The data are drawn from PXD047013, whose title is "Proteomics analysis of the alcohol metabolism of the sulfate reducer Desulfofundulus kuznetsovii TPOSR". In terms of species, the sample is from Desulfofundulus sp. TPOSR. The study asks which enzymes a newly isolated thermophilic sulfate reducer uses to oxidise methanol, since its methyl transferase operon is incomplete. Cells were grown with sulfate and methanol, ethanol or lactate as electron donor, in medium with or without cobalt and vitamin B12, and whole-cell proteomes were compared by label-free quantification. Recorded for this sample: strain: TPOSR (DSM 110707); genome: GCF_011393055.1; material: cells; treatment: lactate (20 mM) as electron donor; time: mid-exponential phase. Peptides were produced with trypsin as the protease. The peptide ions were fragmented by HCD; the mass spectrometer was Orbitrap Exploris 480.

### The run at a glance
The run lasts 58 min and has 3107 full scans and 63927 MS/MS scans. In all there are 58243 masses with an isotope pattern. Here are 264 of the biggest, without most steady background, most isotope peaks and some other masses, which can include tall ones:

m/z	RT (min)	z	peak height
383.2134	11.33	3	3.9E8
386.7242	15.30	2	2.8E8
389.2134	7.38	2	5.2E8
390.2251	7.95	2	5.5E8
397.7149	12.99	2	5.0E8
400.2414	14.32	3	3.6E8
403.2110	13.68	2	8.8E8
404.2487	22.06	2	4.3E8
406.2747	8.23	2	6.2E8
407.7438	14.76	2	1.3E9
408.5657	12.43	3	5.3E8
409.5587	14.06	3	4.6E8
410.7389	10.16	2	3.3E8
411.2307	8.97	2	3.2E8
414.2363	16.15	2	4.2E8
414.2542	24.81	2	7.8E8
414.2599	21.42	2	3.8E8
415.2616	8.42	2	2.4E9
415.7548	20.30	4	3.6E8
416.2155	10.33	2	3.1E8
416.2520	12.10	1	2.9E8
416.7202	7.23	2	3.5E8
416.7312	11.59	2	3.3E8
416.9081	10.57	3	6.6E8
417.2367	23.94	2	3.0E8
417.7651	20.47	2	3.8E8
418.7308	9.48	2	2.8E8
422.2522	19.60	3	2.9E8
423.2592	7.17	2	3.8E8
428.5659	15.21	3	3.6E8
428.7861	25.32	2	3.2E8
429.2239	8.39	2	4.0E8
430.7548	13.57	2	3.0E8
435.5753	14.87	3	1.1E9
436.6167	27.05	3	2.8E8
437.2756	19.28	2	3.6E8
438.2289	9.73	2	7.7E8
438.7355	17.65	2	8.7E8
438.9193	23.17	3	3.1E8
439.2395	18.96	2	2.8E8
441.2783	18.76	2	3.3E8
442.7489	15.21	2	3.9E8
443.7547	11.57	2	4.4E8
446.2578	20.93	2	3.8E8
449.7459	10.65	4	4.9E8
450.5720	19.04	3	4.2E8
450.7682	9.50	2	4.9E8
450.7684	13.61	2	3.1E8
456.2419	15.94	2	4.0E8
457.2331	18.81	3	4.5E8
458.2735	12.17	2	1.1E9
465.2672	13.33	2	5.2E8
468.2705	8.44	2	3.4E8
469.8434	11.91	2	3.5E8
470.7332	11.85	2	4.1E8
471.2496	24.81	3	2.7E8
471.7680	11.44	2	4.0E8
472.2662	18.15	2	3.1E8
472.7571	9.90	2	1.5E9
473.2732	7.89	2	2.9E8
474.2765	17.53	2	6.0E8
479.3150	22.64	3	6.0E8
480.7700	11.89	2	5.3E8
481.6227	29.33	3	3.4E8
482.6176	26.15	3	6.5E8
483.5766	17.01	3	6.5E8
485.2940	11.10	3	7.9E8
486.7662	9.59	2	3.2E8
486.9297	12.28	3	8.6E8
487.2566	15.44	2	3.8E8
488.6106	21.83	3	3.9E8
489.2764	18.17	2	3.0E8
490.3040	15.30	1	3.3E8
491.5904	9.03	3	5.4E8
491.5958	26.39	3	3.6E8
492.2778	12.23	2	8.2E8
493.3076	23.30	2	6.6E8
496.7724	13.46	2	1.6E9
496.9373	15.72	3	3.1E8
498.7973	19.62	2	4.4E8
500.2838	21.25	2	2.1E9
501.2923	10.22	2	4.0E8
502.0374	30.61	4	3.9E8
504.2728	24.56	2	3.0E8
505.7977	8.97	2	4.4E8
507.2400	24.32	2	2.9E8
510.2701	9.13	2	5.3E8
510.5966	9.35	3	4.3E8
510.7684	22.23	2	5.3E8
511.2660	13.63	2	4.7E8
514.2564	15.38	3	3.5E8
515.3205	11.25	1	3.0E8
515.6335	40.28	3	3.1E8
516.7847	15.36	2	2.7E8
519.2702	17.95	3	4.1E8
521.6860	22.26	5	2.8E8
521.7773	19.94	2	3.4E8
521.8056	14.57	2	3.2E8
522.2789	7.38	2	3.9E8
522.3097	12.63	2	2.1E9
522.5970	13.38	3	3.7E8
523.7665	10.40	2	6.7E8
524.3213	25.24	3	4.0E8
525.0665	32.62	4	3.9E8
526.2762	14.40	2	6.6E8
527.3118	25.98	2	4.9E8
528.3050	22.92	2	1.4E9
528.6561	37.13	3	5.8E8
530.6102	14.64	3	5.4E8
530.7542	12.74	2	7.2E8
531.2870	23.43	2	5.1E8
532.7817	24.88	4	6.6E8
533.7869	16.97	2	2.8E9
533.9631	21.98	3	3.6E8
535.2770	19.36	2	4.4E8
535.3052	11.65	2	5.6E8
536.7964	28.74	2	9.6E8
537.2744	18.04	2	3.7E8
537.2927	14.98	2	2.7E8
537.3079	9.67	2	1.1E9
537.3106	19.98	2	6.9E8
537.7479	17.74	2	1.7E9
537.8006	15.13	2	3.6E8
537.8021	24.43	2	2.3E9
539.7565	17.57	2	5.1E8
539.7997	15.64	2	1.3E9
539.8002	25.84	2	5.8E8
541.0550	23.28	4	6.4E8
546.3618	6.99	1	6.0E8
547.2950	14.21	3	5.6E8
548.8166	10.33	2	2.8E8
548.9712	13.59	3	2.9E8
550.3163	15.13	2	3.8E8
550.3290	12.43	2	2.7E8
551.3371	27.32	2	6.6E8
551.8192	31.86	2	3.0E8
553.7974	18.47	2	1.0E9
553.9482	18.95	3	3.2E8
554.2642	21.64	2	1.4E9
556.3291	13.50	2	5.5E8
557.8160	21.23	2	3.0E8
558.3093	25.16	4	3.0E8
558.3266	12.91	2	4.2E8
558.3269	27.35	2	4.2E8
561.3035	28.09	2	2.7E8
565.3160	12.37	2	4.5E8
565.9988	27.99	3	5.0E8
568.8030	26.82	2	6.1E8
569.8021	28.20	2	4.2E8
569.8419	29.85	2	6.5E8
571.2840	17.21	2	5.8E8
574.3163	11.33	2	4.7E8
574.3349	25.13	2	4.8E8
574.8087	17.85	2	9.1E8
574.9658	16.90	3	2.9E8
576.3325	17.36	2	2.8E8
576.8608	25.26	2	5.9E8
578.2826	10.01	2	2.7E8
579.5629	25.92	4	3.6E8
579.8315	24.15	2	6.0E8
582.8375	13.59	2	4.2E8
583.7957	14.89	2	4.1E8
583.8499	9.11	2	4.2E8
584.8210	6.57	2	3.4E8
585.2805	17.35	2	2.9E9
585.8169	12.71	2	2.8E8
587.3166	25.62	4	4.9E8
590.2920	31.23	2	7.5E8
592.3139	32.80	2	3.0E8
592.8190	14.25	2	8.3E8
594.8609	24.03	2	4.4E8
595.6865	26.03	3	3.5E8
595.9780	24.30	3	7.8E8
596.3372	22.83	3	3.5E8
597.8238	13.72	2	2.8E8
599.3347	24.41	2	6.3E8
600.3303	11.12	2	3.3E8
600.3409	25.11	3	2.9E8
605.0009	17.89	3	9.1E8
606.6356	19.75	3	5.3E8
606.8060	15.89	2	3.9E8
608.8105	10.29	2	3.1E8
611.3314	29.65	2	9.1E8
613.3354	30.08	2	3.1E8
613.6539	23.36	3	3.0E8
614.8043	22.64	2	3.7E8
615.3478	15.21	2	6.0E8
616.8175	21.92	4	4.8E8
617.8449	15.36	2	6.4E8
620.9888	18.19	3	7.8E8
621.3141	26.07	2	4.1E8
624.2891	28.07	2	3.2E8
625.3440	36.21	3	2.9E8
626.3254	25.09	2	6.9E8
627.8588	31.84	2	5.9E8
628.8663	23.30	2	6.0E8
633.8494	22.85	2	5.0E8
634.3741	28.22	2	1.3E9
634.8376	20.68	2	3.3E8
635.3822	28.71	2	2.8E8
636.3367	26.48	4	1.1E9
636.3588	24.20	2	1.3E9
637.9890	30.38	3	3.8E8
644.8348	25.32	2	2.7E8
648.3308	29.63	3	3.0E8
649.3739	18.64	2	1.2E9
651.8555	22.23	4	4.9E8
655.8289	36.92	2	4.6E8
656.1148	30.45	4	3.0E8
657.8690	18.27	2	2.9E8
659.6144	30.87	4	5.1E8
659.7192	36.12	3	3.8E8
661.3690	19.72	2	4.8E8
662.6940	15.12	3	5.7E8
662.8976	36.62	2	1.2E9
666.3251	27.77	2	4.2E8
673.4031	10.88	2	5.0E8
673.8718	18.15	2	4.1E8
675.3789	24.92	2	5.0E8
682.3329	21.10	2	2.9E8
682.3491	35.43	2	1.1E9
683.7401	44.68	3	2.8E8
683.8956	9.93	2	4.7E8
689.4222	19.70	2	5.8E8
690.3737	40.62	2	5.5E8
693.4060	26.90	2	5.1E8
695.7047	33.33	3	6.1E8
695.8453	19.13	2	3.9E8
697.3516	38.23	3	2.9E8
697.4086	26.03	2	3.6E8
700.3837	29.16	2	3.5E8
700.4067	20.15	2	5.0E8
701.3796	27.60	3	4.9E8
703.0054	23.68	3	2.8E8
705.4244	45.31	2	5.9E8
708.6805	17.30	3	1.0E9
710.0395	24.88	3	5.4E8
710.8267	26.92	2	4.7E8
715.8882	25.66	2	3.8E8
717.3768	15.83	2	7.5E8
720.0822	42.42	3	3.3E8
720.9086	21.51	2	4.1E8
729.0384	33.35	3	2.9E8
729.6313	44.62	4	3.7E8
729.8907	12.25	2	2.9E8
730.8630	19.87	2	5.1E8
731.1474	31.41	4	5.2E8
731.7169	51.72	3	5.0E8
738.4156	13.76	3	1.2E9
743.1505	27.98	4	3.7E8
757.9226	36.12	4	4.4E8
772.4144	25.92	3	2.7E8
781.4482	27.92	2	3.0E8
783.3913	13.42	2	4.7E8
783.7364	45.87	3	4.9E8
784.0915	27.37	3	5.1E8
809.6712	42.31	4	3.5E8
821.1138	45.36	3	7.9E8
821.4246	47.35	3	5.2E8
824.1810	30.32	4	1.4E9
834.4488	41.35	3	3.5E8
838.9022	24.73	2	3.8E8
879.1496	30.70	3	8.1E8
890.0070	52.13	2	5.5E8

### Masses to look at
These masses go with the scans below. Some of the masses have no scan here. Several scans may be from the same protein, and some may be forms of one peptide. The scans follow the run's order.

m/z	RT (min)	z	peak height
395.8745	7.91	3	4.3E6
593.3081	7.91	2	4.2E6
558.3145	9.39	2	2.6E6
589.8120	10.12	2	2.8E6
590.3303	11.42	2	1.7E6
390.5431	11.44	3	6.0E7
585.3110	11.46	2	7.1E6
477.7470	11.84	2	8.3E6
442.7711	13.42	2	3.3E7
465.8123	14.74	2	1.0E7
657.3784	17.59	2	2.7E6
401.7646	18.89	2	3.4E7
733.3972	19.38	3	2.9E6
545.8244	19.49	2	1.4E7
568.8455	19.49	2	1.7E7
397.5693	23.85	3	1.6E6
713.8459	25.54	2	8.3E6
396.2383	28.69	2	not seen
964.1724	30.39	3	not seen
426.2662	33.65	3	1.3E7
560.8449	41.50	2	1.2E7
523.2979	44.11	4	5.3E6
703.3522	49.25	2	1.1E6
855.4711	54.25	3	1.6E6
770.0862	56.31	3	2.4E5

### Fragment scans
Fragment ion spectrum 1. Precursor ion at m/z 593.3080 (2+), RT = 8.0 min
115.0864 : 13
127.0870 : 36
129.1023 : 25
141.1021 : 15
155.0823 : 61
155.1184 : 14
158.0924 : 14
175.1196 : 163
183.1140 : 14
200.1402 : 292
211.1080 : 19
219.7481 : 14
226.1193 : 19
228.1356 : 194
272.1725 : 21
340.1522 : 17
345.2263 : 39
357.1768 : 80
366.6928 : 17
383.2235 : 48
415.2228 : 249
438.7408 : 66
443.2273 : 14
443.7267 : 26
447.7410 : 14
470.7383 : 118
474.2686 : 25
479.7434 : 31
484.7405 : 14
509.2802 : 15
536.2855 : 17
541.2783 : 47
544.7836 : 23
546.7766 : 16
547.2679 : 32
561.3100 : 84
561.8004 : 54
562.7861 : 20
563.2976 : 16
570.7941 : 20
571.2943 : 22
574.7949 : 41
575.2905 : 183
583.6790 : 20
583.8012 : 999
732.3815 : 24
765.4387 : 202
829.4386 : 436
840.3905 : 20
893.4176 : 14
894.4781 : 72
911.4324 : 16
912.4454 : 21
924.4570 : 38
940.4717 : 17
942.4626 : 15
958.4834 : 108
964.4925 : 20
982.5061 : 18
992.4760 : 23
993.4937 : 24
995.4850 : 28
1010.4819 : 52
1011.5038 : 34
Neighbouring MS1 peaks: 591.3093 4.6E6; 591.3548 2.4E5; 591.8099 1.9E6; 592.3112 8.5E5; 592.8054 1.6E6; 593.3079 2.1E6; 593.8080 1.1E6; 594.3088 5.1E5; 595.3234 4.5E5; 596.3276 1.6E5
Peak assignments:
- 127.09: internal PG-CO
- 155.08: internal PG
- 158.09: y1-NH3
- 175.12: y1
- 200.14: a2
- 211.11: b2-NH3
- 226.12: internal QP
- 228.14: b2
- 272.17: y2
- 340.15: b3-NH3
- 357.18: b3
- 366.69: y6++
- 383.22: y7-CH4SO++
- 415.22: y7++
- 470.74: y8-H2O++
- 479.74: y8++
- 536.29: y9++
- 547.27: y4
- 561.31: prec-CH4SO++
- 732.38: y6
- 765.44: y7-CH4SO
- 829.44: y7
- 894.48: y8-CH4SO
- 940.47: y8-H2O
- 958.48: y8
- 993.49: b9-H2O
- 1011.50: b9
Candidate sequences:
  NIEPGKM(+15.99)QPR: almost certain, 99%

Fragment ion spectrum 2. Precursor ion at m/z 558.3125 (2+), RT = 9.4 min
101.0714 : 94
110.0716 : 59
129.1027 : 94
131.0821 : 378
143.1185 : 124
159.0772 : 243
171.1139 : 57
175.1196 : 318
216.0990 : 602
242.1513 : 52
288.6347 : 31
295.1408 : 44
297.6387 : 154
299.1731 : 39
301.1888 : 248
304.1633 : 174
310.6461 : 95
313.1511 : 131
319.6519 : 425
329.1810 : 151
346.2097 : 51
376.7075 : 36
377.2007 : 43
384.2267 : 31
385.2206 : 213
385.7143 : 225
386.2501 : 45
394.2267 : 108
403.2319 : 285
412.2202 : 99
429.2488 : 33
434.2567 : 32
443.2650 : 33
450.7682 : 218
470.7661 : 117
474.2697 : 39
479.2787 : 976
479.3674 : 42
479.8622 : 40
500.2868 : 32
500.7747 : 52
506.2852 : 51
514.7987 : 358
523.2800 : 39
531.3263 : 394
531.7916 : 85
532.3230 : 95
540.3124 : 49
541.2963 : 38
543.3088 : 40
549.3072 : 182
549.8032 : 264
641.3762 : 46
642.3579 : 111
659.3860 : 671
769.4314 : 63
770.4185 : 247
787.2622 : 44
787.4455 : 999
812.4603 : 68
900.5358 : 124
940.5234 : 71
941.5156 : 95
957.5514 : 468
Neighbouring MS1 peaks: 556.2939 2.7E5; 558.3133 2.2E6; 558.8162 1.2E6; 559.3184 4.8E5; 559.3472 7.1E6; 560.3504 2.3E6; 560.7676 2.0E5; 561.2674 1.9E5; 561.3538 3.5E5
Peak assignments:
- 101.07: imm. Q
- 131.08: a2
- 143.12: internal GL-CO
- 159.08: b2
- 171.11: internal GL
- 175.12: y1
- 216.10: b3
- 242.15: internal LQ
- 299.17: internal GLQ
- 301.19: a4
- 304.16: y2
- 329.18: b4
- 385.22: y3-H2O
- 385.71: y6-NH3++
- 394.23: y6++
- 403.23: y3
- 450.77: y7++
- 470.77: y8-NH3++
- 479.28: y8++
- 506.29: y9-NH3++
- 514.80: y9++
- 531.33: y4
- 549.31: prec-H2O++
- 549.80: prec-NH3++
- 641.38: y5-H2O
- 642.36: y5-NH3
- 659.39: y5
- 769.43: y6-H2O
- 770.42: y6-NH3
- 787.45: y6
- 812.46: b8
- 900.54: y7
- 940.52: y8-NH3
- 941.52: b9
- 957.55: y8
Candidate sequences:
  SAGLQQKVER: almost certain, 99%

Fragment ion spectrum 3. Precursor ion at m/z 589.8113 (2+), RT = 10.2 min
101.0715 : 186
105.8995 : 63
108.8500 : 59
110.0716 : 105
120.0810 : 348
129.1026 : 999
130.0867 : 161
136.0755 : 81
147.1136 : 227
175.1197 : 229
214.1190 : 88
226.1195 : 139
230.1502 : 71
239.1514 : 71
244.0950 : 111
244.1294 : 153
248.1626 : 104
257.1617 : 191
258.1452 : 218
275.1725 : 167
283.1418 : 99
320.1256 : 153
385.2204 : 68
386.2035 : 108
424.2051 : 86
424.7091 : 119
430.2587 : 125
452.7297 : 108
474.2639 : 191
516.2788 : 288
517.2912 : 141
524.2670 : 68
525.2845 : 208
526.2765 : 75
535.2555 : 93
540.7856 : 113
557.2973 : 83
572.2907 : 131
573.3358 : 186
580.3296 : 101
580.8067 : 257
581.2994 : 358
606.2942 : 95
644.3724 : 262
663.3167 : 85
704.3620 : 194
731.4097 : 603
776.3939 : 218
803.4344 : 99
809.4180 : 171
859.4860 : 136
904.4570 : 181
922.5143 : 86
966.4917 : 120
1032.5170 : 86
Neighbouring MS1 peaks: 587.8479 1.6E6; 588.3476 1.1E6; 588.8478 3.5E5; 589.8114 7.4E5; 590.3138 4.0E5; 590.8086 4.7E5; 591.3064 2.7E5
Peak assignments:
- 101.07: imm. Q
- 120.08: imm. F
- 129.10: y1-H2O
- 130.09: y1-NH3
- 147.11: y1
- 244.13: internal DK
- 257.16: y2-H2O
- 258.15: y2-NH3
- 275.17: y2
- 320.13: b3
- 385.22: y3-H2O
- 386.20: y3-NH3
- 430.26: y8++
- 452.73: b9++
- 516.28: y10++
- 535.26: b5
- 573.34: y5
- 580.81: prec-H2O++
- 581.30: prec-NH3++
- 606.29: b6
- 644.37: y6
- 663.32: b7
- 731.41: y7
- 776.39: b8
- 859.49: y8
- 904.46: b9
- 1032.52: b10
Candidate sequences:
  FGDKSAGLQQK: highly likely, 90%

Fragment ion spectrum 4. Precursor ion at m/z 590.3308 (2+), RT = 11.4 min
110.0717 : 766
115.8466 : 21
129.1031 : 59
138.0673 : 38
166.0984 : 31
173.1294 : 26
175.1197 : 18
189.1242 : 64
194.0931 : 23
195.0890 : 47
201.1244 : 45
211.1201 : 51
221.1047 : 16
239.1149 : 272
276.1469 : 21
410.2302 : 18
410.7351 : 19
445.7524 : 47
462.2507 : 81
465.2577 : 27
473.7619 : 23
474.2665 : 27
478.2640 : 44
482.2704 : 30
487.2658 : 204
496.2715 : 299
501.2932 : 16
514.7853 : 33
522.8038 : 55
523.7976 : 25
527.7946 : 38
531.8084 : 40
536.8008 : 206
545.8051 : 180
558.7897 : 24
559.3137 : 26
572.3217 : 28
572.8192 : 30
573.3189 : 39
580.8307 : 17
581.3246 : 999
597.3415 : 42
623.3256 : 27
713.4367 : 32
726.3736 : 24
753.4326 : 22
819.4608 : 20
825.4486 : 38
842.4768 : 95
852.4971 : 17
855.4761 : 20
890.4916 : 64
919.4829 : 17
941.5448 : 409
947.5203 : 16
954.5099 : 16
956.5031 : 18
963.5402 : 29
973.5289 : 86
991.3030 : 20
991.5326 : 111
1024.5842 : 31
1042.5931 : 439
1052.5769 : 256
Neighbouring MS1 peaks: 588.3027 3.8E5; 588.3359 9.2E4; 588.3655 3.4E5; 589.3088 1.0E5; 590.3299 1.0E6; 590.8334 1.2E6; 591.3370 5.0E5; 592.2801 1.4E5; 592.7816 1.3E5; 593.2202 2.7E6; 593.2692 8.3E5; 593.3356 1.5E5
Peak assignments:
- 110.07: imm. H
- 173.13: internal TV-CO
- 189.12: y2
- 201.12: internal TV
- 211.12: a2
- 221.10: b2-H2O
- 239.11: b2
- 410.23: b7++
- 410.74: b7++ iso1
- 445.75: b8++
- 482.27: internal VERP
- 487.27: b9-H2O++
- 496.27: b9++
- 536.80: b10-H2O++
- 545.81: b10++
- 581.32: prec-H2O++
- 623.33: b5
- 713.44: y7
- 819.46: b7
- 825.45: y8-NH3
- 842.48: y8
- 890.49: b8
- 941.54: y9
- 963.54: a9
- 973.53: b9-H2O
- 991.53: b9
- 1024.58: y10-H2O
- 1042.59: y10
Candidate sequences:
  HTVERPVATVA: almost certain, 99%

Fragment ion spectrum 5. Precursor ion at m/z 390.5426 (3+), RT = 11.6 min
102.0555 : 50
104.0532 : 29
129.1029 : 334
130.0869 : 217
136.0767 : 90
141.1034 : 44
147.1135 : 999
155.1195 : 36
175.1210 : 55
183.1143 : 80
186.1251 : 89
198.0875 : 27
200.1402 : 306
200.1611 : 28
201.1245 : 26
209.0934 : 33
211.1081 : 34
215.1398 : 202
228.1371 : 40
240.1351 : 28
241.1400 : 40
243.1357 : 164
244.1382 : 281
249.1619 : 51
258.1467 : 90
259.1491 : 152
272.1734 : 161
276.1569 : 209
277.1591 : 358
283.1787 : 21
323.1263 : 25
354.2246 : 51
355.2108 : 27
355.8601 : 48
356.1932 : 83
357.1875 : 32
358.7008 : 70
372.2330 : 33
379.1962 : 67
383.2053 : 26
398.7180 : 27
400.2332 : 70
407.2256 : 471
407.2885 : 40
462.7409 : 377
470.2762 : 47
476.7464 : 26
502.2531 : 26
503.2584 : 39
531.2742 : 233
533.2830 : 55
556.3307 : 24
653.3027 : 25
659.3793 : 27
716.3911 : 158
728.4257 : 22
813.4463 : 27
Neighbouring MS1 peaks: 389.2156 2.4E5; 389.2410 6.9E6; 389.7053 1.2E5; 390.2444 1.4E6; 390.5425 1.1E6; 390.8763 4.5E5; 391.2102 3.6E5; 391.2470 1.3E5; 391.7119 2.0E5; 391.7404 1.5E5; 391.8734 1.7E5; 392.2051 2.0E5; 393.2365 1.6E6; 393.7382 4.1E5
Against scan 1, the neutral mass is about 16.00 Da lighter. The peaks in common include that scan's b2, y1 and y2. Shifted by that mass, divided by the ion's charge: that scan's y4 to 531.27, y6 to 716.39, y6++ to 358.70, y7 to 813.45, y7++ to 407.23.
Peak assignments:
- 102.06: imm. E
- 104.05: imm. M
- 175.12: y1
- 200.14: a2
- 211.11: b2-NH3
- 228.14: b2
- 272.17: y2
- 283.18: internal PGK
- 358.70: y6++
- 383.21: y3-NH3
- 398.72: y7-NH3++
- 400.23: y3
- 407.23: y7++
- 462.74: y8-H2O++
- 531.27: y4
- 659.38: y5
- 716.39: y6
- 813.45: y7
Candidate sequences:
  NIEPGKMQPR: almost certain, 99%

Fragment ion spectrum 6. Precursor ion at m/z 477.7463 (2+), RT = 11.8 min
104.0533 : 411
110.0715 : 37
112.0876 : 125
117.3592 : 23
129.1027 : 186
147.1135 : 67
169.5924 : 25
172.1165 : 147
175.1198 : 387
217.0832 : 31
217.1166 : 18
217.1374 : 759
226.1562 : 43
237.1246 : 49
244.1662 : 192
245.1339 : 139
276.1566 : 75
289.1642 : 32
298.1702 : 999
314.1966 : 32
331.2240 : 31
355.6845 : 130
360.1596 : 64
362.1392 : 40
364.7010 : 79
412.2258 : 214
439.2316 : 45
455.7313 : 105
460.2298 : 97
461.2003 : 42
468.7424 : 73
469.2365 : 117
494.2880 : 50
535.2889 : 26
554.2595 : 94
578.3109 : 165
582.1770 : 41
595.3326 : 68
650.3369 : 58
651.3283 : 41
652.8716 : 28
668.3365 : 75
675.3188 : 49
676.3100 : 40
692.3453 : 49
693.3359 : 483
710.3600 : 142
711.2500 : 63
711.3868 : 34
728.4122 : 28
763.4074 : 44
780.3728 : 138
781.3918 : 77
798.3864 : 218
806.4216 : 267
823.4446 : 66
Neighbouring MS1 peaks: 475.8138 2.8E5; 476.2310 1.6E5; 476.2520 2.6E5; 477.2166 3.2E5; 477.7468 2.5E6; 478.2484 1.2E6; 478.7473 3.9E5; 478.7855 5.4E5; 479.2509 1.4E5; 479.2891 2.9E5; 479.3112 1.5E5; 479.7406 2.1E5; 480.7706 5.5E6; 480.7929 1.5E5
Peak assignments:
- 104.05: imm. M
- 112.09: imm. R-NH3
- 175.12: y1
- 217.08: internal DT
- 217.14: a2
- 245.13: b2
- 289.16: y4-H2O++
- 298.17: y4++
- 314.20: y2-NH3
- 331.22: y2
- 355.68: y5++
- 360.16: b3
- 412.23: y6++
- 468.74: prec-H2O++
- 469.24: prec-NH3++
- 494.29: y3
- 578.31: y4-NH3
- 595.33: y4
- 692.35: y5-H2O
- 693.34: y5-NH3
- 710.36: y5
- 780.37: b6
- 806.42: y6-NH3
- 823.44: y6
Candidate sequences:
  MLDTYRR: almost certain, 99%

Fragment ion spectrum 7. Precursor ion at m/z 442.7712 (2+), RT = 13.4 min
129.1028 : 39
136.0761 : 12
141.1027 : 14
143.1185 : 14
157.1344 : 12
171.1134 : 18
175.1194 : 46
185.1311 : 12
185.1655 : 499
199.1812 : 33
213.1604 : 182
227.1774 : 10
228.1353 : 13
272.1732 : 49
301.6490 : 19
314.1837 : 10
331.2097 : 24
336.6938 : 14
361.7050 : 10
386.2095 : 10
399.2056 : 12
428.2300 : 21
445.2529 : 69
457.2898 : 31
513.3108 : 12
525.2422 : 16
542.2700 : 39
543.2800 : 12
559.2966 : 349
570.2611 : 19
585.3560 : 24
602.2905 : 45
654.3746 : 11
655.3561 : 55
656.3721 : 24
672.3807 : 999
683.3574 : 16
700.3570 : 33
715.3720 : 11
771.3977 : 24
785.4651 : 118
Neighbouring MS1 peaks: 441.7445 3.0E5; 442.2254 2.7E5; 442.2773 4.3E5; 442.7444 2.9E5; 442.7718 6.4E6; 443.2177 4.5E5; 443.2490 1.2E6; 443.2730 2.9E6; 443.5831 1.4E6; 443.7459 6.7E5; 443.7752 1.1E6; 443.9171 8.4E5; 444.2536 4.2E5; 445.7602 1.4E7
Peak assignments:
- 175.12: y1
- 185.17: a2
- 199.18: internal II-CO
- 213.16: b2
- 227.18: internal II
- 228.14: internal IN
- 314.18: y3-NH3
- 331.21: y3
- 336.69: y6++
- 428.23: y4-NH3
- 445.25: y4
- 542.27: y5-NH3
- 559.30: y5
- 655.36: y6-NH3
- 672.38: y6
- 785.47: y7
Candidate sequences:
  VIINNGVR: almost certain, 99%

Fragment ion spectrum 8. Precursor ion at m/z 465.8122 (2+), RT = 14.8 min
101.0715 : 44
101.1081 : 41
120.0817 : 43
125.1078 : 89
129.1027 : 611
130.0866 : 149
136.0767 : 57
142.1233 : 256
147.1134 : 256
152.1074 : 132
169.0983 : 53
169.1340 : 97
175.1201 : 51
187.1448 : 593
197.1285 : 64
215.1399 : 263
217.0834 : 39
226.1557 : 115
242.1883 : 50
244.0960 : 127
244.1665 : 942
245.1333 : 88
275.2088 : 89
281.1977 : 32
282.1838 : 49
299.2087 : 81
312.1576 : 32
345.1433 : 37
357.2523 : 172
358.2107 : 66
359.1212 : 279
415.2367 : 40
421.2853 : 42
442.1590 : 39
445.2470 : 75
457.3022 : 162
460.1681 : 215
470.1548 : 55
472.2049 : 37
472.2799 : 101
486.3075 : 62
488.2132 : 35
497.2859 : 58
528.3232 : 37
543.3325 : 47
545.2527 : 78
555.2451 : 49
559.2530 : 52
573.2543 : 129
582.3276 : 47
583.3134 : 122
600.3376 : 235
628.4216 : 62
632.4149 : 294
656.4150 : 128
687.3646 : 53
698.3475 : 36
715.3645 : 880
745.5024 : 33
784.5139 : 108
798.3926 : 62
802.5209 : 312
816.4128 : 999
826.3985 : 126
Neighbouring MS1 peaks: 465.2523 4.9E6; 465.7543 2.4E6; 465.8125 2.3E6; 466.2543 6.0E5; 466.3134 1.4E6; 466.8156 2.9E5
Peak assignments:
- 101.11: a1
- 120.08: imm. F
- 129.10: y1-H2O
- 130.09: y1-NH3
- 147.11: y1
- 169.10: b2-NH3
- 275.21: y2
- 281.20: b3-H2O
- 282.18: b3-NH3
- 299.21: b3
- 457.30: prec-NH3++
- 543.33: b5
- 628.42: a6
- 632.41: y5
- 656.42: b6
- 745.50: y6
- 784.51: b7
- 802.52: y7
Candidate sequences:
  KGLPFIKK: almost certain, 99%

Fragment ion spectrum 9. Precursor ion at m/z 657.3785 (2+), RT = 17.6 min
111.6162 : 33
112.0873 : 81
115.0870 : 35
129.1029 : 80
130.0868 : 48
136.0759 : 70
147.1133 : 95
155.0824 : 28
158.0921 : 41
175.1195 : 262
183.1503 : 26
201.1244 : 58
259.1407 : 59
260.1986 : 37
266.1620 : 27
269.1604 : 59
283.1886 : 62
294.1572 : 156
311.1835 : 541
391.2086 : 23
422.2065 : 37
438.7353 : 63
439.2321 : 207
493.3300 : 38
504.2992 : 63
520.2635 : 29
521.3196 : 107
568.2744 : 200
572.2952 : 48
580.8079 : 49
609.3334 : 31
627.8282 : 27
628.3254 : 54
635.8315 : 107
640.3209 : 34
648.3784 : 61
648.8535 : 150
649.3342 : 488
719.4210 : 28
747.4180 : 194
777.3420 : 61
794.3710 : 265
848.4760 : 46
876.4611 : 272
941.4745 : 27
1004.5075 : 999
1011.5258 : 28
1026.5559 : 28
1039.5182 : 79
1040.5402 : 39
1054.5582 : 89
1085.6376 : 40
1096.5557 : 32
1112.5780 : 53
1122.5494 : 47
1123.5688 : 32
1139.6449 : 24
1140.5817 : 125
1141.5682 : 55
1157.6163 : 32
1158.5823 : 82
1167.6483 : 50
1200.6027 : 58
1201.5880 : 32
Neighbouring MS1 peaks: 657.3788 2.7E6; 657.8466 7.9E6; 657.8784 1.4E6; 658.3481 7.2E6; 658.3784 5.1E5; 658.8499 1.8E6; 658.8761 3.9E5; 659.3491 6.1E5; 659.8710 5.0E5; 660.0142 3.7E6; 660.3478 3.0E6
Peak assignments:
- 112.09: imm. R-NH3
- 129.10: y1-H2O
- 130.09: y1-NH3
- 147.11: y1
- 201.12: a2
- 260.20: y2
- 648.38: prec-H2O++
- 941.47: b8
- 1054.56: b9
- 1085.64: y9
- 1139.64: a10
- 1167.65: b10
Candidate sequences:
  EVEAVREQLIK: about even, 45%
  something else: about even, 55%

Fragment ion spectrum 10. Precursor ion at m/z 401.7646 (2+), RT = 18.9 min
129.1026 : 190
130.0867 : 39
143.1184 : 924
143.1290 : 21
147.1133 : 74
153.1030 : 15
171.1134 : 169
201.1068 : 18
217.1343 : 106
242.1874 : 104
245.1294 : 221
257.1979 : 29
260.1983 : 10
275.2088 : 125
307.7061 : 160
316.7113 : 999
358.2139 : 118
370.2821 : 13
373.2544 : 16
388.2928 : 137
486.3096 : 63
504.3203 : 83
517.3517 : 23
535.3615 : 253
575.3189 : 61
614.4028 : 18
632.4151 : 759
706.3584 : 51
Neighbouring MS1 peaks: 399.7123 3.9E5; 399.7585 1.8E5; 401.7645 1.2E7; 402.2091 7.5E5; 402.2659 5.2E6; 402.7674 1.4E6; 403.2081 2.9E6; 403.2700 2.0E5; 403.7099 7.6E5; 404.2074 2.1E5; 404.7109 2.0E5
Relative to scan 8, this peptide measures about 128.10 Da lighter. Shared peaks include scan 8's y1, y2 and y5. Moved by the same mass: that scan's b3 to 171.11 (b2 here).
Peak assignments:
- 129.10: y1-H2O
- 130.09: y1-NH3
- 143.12: a2
- 147.11: y1
- 153.10: b2-H2O
- 171.11: b2
- 217.13: internal PF-CO
- 242.19: internal IK
- 245.13: internal PF
- 257.20: y2-H2O
- 275.21: y2
- 316.71: y5++
- 358.21: internal LPF
- 370.28: y3-H2O
- 373.25: y6++
- 388.29: y3
- 486.31: internal PFIK
- 517.35: y4-H2O
- 535.36: y4
- 632.42: y5
Candidate sequences:
  GLPFIKK: almost certain, 99%

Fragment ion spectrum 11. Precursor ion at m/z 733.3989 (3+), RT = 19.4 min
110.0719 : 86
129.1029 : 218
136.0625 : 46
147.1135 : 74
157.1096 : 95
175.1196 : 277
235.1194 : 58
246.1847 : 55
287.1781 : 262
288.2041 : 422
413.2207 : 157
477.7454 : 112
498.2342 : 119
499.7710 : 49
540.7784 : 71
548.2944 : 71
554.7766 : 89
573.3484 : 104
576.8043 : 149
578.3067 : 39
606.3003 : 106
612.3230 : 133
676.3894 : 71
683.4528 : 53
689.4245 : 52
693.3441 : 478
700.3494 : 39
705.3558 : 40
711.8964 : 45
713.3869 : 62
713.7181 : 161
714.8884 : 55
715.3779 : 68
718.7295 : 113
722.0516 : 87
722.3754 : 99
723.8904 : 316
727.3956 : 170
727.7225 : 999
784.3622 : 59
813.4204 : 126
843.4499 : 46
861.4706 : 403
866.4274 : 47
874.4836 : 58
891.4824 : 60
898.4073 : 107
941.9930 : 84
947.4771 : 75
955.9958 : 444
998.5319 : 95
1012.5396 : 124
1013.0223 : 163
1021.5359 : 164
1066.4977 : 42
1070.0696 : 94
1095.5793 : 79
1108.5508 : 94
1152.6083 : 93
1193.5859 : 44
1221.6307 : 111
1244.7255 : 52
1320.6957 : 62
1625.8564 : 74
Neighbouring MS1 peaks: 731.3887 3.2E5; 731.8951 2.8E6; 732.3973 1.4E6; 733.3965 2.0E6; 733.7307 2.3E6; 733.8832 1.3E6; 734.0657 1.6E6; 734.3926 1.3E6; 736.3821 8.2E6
Peak assignments: none
Candidate sequences: not identified

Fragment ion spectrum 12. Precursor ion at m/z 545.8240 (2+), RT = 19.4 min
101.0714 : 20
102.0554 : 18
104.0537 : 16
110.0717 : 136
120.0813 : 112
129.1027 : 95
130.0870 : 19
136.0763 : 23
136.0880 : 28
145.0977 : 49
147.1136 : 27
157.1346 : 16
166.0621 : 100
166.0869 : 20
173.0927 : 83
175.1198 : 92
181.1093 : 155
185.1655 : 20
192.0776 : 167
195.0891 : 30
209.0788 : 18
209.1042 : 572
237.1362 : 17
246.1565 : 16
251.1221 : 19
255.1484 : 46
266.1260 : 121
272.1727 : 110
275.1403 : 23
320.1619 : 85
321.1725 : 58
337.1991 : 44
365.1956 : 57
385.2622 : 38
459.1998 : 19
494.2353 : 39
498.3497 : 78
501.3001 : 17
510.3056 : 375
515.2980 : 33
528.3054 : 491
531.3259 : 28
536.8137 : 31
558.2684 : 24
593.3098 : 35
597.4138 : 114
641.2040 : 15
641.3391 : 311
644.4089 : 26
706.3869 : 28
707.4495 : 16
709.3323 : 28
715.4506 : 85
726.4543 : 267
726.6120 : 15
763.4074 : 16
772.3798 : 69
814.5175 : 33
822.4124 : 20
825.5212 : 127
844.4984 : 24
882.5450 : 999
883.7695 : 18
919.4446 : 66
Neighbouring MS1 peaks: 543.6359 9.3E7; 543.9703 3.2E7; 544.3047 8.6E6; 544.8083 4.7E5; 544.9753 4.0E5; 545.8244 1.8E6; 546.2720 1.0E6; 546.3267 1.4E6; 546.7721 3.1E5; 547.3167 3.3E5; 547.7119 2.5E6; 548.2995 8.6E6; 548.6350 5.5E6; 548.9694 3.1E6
Peak assignments: none
Candidate sequences: no confident match

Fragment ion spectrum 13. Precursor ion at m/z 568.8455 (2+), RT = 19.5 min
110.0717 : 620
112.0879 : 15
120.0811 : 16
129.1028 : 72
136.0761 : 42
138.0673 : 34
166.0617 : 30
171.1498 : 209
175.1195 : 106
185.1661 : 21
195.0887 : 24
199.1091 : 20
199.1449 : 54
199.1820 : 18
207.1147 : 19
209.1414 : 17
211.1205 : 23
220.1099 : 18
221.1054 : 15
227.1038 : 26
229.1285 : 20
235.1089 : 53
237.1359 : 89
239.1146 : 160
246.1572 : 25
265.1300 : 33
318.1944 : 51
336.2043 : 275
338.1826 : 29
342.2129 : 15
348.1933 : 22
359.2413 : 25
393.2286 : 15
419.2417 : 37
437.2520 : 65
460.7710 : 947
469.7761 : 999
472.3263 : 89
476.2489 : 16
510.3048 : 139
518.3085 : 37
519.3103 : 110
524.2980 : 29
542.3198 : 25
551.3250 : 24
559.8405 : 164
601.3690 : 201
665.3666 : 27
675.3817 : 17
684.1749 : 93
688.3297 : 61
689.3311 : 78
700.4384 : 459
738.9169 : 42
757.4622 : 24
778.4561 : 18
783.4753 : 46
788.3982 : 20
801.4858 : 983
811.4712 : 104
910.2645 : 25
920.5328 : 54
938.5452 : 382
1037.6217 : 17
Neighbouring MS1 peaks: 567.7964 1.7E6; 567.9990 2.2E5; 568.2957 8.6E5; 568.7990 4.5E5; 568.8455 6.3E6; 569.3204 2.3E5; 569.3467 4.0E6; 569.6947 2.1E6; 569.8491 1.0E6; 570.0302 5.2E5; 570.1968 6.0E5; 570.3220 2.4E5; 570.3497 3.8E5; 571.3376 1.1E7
Peak assignments:
- 110.07: imm. H
- 112.09: imm. R-NH3
- 171.15: a2
- 175.12: y1
- 199.14: b2
- 209.14: internal VH-CO
- 211.12: internal HT-CO
- 221.11: internal HT-H2O
- 229.13: y2-NH3
- 237.14: internal VH
- 239.11: internal HT
- 246.16: y2
- 318.19: b3-H2O
- 336.20: b3
- 338.18: internal VHT
- 342.21: y3-NH3
- 359.24: y3
- 419.24: b4-H2O
- 437.25: b4
- 460.77: y8-H2O++
- 469.78: y8++
- 472.33: y4
- 510.30: y9-H2O++
- 518.31: b5-H2O
- 519.31: y9++
- 559.84: prec-H2O++
- 601.37: y5
- 665.37: b6
- 700.44: y6
- 778.46: b7
- 783.48: y7-H2O
- 801.49: y7
- 920.53: y8-H2O
- 938.55: y8
- 1037.62: y9
Candidate sequences:
  VVHTVELLAR: almost certain, 99%

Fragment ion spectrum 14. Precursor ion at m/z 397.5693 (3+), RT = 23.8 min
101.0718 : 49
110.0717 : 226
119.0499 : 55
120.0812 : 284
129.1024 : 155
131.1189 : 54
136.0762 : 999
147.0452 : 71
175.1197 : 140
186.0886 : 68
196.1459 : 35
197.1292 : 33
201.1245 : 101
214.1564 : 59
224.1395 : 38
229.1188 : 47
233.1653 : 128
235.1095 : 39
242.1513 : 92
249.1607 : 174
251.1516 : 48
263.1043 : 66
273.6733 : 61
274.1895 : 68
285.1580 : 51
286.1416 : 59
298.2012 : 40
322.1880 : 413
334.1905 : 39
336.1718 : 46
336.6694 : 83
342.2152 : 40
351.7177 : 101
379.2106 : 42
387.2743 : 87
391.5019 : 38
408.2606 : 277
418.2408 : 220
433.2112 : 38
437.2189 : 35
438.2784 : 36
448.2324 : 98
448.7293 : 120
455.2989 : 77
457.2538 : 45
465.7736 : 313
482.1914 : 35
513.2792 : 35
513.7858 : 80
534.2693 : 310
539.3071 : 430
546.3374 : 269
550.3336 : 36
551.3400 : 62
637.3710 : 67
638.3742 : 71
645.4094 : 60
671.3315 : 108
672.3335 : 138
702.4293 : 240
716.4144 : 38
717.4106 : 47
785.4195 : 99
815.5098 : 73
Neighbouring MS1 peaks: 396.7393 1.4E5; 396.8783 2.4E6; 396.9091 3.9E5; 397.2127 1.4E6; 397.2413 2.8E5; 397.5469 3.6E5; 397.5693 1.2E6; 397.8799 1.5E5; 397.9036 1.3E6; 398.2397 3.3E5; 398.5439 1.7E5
Peak assignments:
- 120.08: imm. F
- 175.12: y1
- 233.17: a2
- 273.67: y5++
- 286.14: internal DLG
- 351.72: y7++
- 408.26: y8++
- 418.24: y4
- 433.21: internal FDLG
- 465.77: y9++
- 539.31: y10++
- 546.34: y5
- 645.41: y6
- 702.43: y7
- 815.51: y8
Candidate sequences:
  LFDLGVKTAAR: almost certain, 99%
Probable co-eluting peptide: KVNIPSYLVR [z=3] - y2 274.19, b3 342.22, y3 387.27, b4 455.30, y4 550.33, y5 637.37

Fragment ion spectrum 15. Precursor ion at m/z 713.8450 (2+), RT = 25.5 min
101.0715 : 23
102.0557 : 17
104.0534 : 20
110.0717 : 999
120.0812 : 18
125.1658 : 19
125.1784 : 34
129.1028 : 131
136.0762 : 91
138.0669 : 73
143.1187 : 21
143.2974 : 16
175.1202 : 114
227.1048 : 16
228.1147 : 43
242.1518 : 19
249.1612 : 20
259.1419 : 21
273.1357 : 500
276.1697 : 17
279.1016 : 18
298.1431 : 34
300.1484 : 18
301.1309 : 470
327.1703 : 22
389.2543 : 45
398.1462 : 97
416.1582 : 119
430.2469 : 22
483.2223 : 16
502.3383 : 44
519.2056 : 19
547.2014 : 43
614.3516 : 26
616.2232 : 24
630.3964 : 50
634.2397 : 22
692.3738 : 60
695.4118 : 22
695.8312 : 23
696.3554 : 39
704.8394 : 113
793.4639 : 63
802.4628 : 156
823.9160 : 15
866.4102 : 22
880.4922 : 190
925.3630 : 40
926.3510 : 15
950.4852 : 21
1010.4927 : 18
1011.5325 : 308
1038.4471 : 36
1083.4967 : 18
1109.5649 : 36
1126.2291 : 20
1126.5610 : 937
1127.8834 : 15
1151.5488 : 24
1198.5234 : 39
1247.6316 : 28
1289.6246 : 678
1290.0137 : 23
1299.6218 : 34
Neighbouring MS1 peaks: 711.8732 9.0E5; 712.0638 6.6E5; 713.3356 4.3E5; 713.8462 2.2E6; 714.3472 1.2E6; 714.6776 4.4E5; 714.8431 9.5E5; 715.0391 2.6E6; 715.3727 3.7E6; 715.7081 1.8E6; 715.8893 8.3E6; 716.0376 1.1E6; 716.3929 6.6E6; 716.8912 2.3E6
Peak assignments:
- 101.07: imm. Q
- 104.05: imm. M
- 110.07: imm. H
- 136.08: imm. Y
- 175.12: y1
- 242.15: internal QI
- 259.14: y2-NH3
- 273.14: a2
- 276.17: y2
- 279.10: internal YD
- 301.13: b2
- 389.25: y3
- 398.15: b3-H2O
- 416.16: b3
- 502.34: y4
- 519.21: a4
- 547.20: b4
- 616.22: b5-H2O
- 630.40: y5
- 634.24: b5
- 704.84: prec-H2O++
- 793.46: y6
- 880.49: y7
- 925.36: b7
- 1011.53: y8
- 1038.45: b8
- 1126.56: y9
- 1289.62: y10
Candidate sequences:
  HYDMSYQILTR: almost certain, 99%

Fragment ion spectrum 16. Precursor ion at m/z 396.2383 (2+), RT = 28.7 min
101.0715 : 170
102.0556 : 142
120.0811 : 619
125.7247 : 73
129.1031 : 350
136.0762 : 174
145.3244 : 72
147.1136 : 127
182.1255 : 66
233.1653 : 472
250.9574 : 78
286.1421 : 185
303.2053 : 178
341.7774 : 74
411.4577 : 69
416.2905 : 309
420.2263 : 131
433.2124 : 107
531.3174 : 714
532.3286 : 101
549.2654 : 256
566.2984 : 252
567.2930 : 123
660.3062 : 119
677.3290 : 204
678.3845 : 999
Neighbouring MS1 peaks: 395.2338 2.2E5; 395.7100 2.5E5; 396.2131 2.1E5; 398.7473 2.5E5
Compared with scan 14, the neutral mass is about 399.22 Da lighter. Moved by the same mass: that scan's y5 to 147.11 (y1 here), y7 to 303.21 (y3 here), y8 to 416.29 (y4 here).
Peak assignments:
- 120.08: imm. F
- 129.10: y1-H2O
- 147.11: y1
- 233.17: a2
- 286.14: internal DLG
- 303.21: y3
- 416.29: y4
- 433.21: internal FDLG
- 531.32: y5
- 678.38: y6
Candidate sequences:
  LFDLGVK: almost certain, 98%

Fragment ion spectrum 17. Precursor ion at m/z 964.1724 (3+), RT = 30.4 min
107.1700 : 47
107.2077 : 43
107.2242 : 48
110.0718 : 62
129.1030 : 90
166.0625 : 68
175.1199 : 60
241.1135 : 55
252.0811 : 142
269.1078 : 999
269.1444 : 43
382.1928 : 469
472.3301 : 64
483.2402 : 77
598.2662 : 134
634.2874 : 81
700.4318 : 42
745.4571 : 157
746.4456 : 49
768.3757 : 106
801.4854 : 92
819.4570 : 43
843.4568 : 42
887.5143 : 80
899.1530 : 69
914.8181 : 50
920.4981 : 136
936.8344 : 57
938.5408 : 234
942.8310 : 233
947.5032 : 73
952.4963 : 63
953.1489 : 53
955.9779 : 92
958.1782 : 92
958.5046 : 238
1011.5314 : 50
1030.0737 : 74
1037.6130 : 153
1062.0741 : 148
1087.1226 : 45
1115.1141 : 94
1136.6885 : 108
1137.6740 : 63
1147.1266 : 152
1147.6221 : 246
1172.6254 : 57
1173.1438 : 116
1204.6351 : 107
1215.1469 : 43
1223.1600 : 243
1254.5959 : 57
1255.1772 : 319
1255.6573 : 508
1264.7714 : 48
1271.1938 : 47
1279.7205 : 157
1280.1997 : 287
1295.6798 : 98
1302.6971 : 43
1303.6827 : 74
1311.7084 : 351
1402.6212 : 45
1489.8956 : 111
Compared with scan 13, the neutral mass is about 1753.82 Da heavier. The peaks in common include that scan's y1, y4, y6, y7, y8 and y9.
Peak assignments:
- 110.07: imm. H
- 175.12: y1
- 241.11: a2
- 269.11: b2
- 382.19: b3
- 472.33: y4
- 483.24: b4
- 598.27: b5
- 700.43: y6
- 745.46: y13++
- 768.38: b7
- 801.49: y7
- 920.50: y24+++
- 938.54: y8
- 947.50: y16++
- 958.18: prec-H2O+++
- 958.50: prec-NH3+++
- 1011.53: y17++
- 1030.07: y18-CH4SO++
- 1037.61: y9
- 1062.07: y18++
- 1136.69: y10
- 1147.13: y20++
- 1147.62: y20++ iso1
- 1204.64: y21++
- 1223.16: y22-CH4SO++
- 1254.60: b11
- 1255.18: y22++
- 1264.77: y11
- 1302.70: y23-H2O++
- 1311.71: y23++
- 1489.90: y13
Candidate sequences:
  MHLTDGLTQEQM(+15.99)PQKVVHTVELLAR: almost certain, 99%

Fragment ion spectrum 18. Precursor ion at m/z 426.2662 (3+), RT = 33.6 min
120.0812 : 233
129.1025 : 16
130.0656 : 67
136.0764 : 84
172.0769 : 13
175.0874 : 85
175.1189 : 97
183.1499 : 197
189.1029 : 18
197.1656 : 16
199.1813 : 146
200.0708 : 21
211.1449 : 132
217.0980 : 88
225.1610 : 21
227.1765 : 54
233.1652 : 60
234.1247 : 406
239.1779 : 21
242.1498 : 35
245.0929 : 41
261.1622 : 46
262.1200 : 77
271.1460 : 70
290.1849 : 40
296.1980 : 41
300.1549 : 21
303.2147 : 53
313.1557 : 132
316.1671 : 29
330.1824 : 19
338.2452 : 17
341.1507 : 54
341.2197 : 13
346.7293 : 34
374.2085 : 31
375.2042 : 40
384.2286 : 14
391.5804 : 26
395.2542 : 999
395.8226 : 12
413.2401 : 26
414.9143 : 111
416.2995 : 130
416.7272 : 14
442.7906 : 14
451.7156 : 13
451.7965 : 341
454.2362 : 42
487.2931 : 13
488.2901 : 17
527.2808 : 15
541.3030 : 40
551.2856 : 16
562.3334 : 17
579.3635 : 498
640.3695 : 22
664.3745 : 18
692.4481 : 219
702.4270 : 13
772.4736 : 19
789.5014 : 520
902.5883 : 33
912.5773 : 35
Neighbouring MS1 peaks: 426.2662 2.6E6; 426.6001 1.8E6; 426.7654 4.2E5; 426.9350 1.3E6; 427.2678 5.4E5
Peak assignments:
- 120.08: imm. F
- 136.08: imm. Y
- 175.12: y1
- 183.15: internal LP-CO
- 199.18: internal IL-CO
- 211.14: internal LP
- 227.18: internal IL
- 233.17: internal FI-CO
- 234.12: a2
- 245.09: b2-NH3
- 261.16: internal FI
- 262.12: b2
- 290.18: y4++
- 303.21: y2
- 346.73: y5++
- 374.21: internal PIY
- 375.20: b3
- 395.25: y6++
- 416.30: y3
- 451.80: y7++
- 487.29: internal LPIY
- 488.29: b4
- 562.33: y4-NH3
- 579.36: y4
- 692.45: y5
- 772.47: y6-NH3
- 789.50: y6
- 902.59: y7
Candidate sequences:
  NFILPIYLKR: almost certain, 99%

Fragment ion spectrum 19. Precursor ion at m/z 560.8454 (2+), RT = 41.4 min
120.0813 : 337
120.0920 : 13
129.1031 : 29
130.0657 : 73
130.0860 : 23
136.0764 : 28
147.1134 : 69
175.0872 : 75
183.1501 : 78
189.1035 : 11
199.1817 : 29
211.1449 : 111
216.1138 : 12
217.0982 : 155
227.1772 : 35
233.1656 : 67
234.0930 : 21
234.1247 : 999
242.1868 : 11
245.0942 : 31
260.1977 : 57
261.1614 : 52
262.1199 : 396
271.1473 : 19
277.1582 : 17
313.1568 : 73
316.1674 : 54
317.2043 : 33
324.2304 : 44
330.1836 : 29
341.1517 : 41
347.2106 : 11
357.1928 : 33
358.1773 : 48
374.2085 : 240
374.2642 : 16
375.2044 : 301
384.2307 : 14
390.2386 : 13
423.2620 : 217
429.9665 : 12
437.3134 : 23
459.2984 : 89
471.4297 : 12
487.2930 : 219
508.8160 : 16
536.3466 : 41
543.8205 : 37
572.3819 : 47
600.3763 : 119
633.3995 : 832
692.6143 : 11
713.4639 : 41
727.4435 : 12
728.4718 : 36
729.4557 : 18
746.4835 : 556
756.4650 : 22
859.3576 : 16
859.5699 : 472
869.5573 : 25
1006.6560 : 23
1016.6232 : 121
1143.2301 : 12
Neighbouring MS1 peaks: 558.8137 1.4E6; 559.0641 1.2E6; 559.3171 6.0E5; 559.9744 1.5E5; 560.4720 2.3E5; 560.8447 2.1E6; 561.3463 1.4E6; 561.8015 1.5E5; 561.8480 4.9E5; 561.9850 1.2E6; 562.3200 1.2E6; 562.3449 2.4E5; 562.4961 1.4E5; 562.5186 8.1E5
Relative to scan 18, this peptide measures about 156.10 Da lighter. Recurring here: scan 18's b2 and b3. Moved by the same mass: that scan's y2 to 147.11 (y1 here), y3 to 260.20 (y2 here), y4 to 423.26 (y3 here), y5 to 536.35 (y4 here), y6 to 633.40 (y5 here).
Peak assignments:
- 120.08: imm. F
- 129.10: y1-H2O
- 130.09: y1-NH3
- 136.08: imm. Y
- 147.11: y1
- 183.15: internal LP-CO
- 199.18: internal IL-CO
- 211.14: internal LP
- 227.18: internal IL
- 233.17: internal FI-CO
- 234.12: a2
- 242.19: y2-H2O
- 245.09: b2-NH3
- 260.20: y2
- 261.16: internal FI
- 262.12: b2
- 277.16: internal IY
- 317.20: y5++
- 324.23: internal ILP
- 347.21: a3
- 357.19: b3-H2O
- 358.18: b3-NH3
- 374.21: internal PIY
- 375.20: b3
- 390.24: internal IYL
- 423.26: y3
- 437.31: internal ILPI
- 487.29: internal LPIY
- 536.35: y4
- 633.40: y5
- 729.46: y6-NH3
- 746.48: y6
- 859.57: y7
Candidate sequences:
  NFILPIYLK: almost certain, 99%

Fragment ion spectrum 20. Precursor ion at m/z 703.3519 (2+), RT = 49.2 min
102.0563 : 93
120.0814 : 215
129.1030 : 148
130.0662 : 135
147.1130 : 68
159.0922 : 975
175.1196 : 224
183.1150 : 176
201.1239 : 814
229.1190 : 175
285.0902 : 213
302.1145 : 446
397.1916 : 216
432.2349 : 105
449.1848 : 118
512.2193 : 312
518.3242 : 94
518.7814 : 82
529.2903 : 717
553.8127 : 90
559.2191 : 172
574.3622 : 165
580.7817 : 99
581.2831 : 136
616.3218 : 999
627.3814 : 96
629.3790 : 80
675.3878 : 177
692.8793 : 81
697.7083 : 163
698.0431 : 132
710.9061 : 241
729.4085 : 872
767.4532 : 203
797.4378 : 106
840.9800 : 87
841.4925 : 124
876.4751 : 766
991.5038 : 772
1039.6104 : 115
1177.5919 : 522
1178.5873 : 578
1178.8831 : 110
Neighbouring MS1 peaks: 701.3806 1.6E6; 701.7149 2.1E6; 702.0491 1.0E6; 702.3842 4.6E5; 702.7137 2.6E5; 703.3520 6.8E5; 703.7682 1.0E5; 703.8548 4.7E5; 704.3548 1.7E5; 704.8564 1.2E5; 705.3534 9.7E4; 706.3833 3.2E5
Peak assignments:
- 102.06: a1
- 120.08: imm. F
- 159.09: imm. W
- 175.12: y1
- 201.12: a2
- 229.12: b2
- 302.11: internal WD
- 397.19: b3-H2O
- 432.23: y3
- 449.18: internal WDF
- 512.22: b4-H2O
- 529.29: y4
- 580.78: y9-NH3++
- 581.28: y9-NH3++ iso1
- 616.32: y5
- 729.41: y6
- 876.48: y7
- 991.50: y8
- 1177.59: y9
- 1178.59: y9 iso1
Candidate sequences:
  EVWDFLSPWAR: almost certain, 99%

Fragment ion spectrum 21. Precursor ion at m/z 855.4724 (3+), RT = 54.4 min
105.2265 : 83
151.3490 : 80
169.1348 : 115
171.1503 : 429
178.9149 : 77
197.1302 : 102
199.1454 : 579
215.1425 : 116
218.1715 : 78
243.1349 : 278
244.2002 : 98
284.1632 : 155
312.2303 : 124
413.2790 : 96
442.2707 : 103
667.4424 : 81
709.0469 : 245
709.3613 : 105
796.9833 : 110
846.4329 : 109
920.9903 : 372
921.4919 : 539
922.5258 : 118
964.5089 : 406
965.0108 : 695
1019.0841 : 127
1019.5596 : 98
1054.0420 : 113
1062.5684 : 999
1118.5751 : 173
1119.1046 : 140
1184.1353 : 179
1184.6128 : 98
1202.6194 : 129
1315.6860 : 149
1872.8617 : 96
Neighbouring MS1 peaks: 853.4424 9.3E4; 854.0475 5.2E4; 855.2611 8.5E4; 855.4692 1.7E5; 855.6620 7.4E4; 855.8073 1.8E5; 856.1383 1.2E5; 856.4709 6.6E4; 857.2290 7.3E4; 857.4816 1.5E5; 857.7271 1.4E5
Peak assignments:
- 169.13: internal PV-CO
- 171.15: a2
- 197.13: internal PV
- 199.15: b2
- 215.14: internal LE-CO
- 243.13: internal LE
- 284.16: internal PVS
- 312.23: b3
- 920.99: y16++
- 921.49: y16++ iso1
- 964.51: y17++
- 965.01: y17++ iso1
- 1062.57: y19++
- 1118.58: y20-NH3++
- 1202.62: y10
- 1315.69: y11
Candidate sequences:
  VVLEPVSPLDSLLEELEAEARQK: highly likely, 90%

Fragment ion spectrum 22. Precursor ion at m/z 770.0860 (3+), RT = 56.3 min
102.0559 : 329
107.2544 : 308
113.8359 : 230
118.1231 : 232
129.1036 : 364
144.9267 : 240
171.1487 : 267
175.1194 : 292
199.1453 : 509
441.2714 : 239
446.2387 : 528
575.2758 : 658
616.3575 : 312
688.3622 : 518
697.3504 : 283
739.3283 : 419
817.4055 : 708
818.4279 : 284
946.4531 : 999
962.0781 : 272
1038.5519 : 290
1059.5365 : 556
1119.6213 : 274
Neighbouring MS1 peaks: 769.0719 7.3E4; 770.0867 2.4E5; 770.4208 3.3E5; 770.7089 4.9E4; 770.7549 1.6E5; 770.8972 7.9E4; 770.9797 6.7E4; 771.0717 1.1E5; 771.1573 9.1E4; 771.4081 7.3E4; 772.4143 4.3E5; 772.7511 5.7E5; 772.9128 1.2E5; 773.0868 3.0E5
Relative to scan 21, the neutral mass is about 256.16 Da lighter. The peaks in common include scan 21's b2. Moved by the same mass: scan 21's y10 to 946.45 (y8 here), y11 to 1059.54 (y9 here).
Peak assignments:
- 102.06: imm. E
- 171.15: a2
- 175.12: y1
- 199.15: b2
- 441.27: b4
- 446.24: y4
- 575.28: y5
- 688.36: y6
- 817.41: y7
- 946.45: y8
- 1059.54: y9
Candidate sequences:
  VVLEPVSPLDSLLEELEAEAR: highly likely, 90%

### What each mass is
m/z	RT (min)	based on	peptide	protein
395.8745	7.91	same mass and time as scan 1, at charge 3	NIEPGKM(+15.99)QPR	Glycolate oxidase iron-sulfur subunit (A0A1M6KQL2)
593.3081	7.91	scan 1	NIEPGKM(+15.99)QPR	Glycolate oxidase iron-sulfur subunit (A0A1M6KQL2)
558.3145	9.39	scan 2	SAGLQQKVER	Transposase (putative) YhgA-like domain-containing protein (A0A1M6FSP8)
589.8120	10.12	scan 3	FGDKSAGLQQK	Transposase (putative) YhgA-like domain-containing protein (A0A1M6FSP8)
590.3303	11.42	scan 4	HTVERPVATVA	Glycolate oxidase iron-sulfur subunit (A0A1M6KQL2)
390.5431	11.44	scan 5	NIEPGKMQPR	Glycolate oxidase iron-sulfur subunit (A0A1M6KQL2)
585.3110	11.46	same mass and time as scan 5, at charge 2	NIEPGKMQPR	Glycolate oxidase iron-sulfur subunit (A0A1M6KQL2)
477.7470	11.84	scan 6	MLDTYRR	Trehalose synthase (ADP-glucose) (A0A1M6AI09)
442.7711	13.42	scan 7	VIINNGVR	Transposase (putative) YhgA-like domain-containing protein (A0A1M6FSP8)
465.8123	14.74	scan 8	KGLPFIKK	Glycolate oxidase iron-sulfur subunit (A0A1M6KQL2)
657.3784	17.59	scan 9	EVEAVREQLIK (only a guess)	Looped-hinge helix DNA binding domain-containing protein, AbrB family (A0A1M6HR69), if the peptide is right
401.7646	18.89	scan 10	GLPFIKK	Glycolate oxidase iron-sulfur subunit (A0A1M6KQL2)
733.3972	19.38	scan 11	unknown	-
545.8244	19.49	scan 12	unknown	-
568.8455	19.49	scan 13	VVHTVELLAR	Glycolate oxidase iron-sulfur subunit (A0A1M6KQL2)
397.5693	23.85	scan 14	LFDLGVKTAAR	Glycolate oxidase iron-sulfur subunit (A0A1M6KQL2)
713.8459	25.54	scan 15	HYDMSYQILTR	Glycolate oxidase iron-sulfur subunit (A0A1M6KQL2)
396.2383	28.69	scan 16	LFDLGVK	Glycolate oxidase iron-sulfur subunit (A0A1M6KQL2)
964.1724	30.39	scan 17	MHLTDGLTQEQM(+15.99)PQKVVHTVELLAR	Glycolate oxidase iron-sulfur subunit (A0A1M6KQL2)
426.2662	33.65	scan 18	NFILPIYLKR	Trehalose synthase (ADP-glucose) (A0A1M6AI09)
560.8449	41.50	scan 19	NFILPIYLK	Trehalose synthase (ADP-glucose) (A0A1M6AI09)
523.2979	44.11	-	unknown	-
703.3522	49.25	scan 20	EVWDFLSPWAR	Trehalose synthase (ADP-glucose) (A0A1M6AI09)
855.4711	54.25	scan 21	VVLEPVSPLDSLLEELEAEARQK	Looped-hinge helix DNA binding domain-containing protein, AbrB family (A0A1M6HR69)
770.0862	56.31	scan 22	VVLEPVSPLDSLLEELEAEAR	Looped-hinge helix DNA binding domain-containing protein, AbrB family (A0A1M6HR69)

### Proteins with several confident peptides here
- Scans 1, 4, 5, 8, 10, 13, 14, 15, 16 and 17: 9 peptides of Glycolate oxidase iron-sulfur subunit (SAMN02745219_02945, A0A1M6KQL2, Desulfofundulus thermosubterraneus). These scans cover residues 99-106, 117-127, 135-144, 171-181, 361-371 and 393-417 of its 422 residues.
- Scans 2, 3 and 7: 3 peptides of Transposase (putative) YhgA-like domain-containing protein (SAMN02745219_01536, A0A1M6FSP8, Desulfofundulus thermosubterraneus). These scans cover residues 271-284 and 309-316 of its 318 residues.
- Scans 6, 18, 19 and 20: 4 peptides of Trehalose synthase (ADP-glucose) (SAMN02745219_00154, A0A1M6AI09, Desulfofundulus thermosubterraneus). These scans cover residues 94-100, 151-161 and 380-389 of its 402 residues.
- Scans 21 and 22: 2 peptides of Looped-hinge helix DNA binding domain-containing protein, AbrB family (SAMN02745219_02088, A0A1M6HR69, Desulfofundulus thermosubterraneus). These scans cover residues 39-61 of its 88 residues. Scan 9 may belong here too.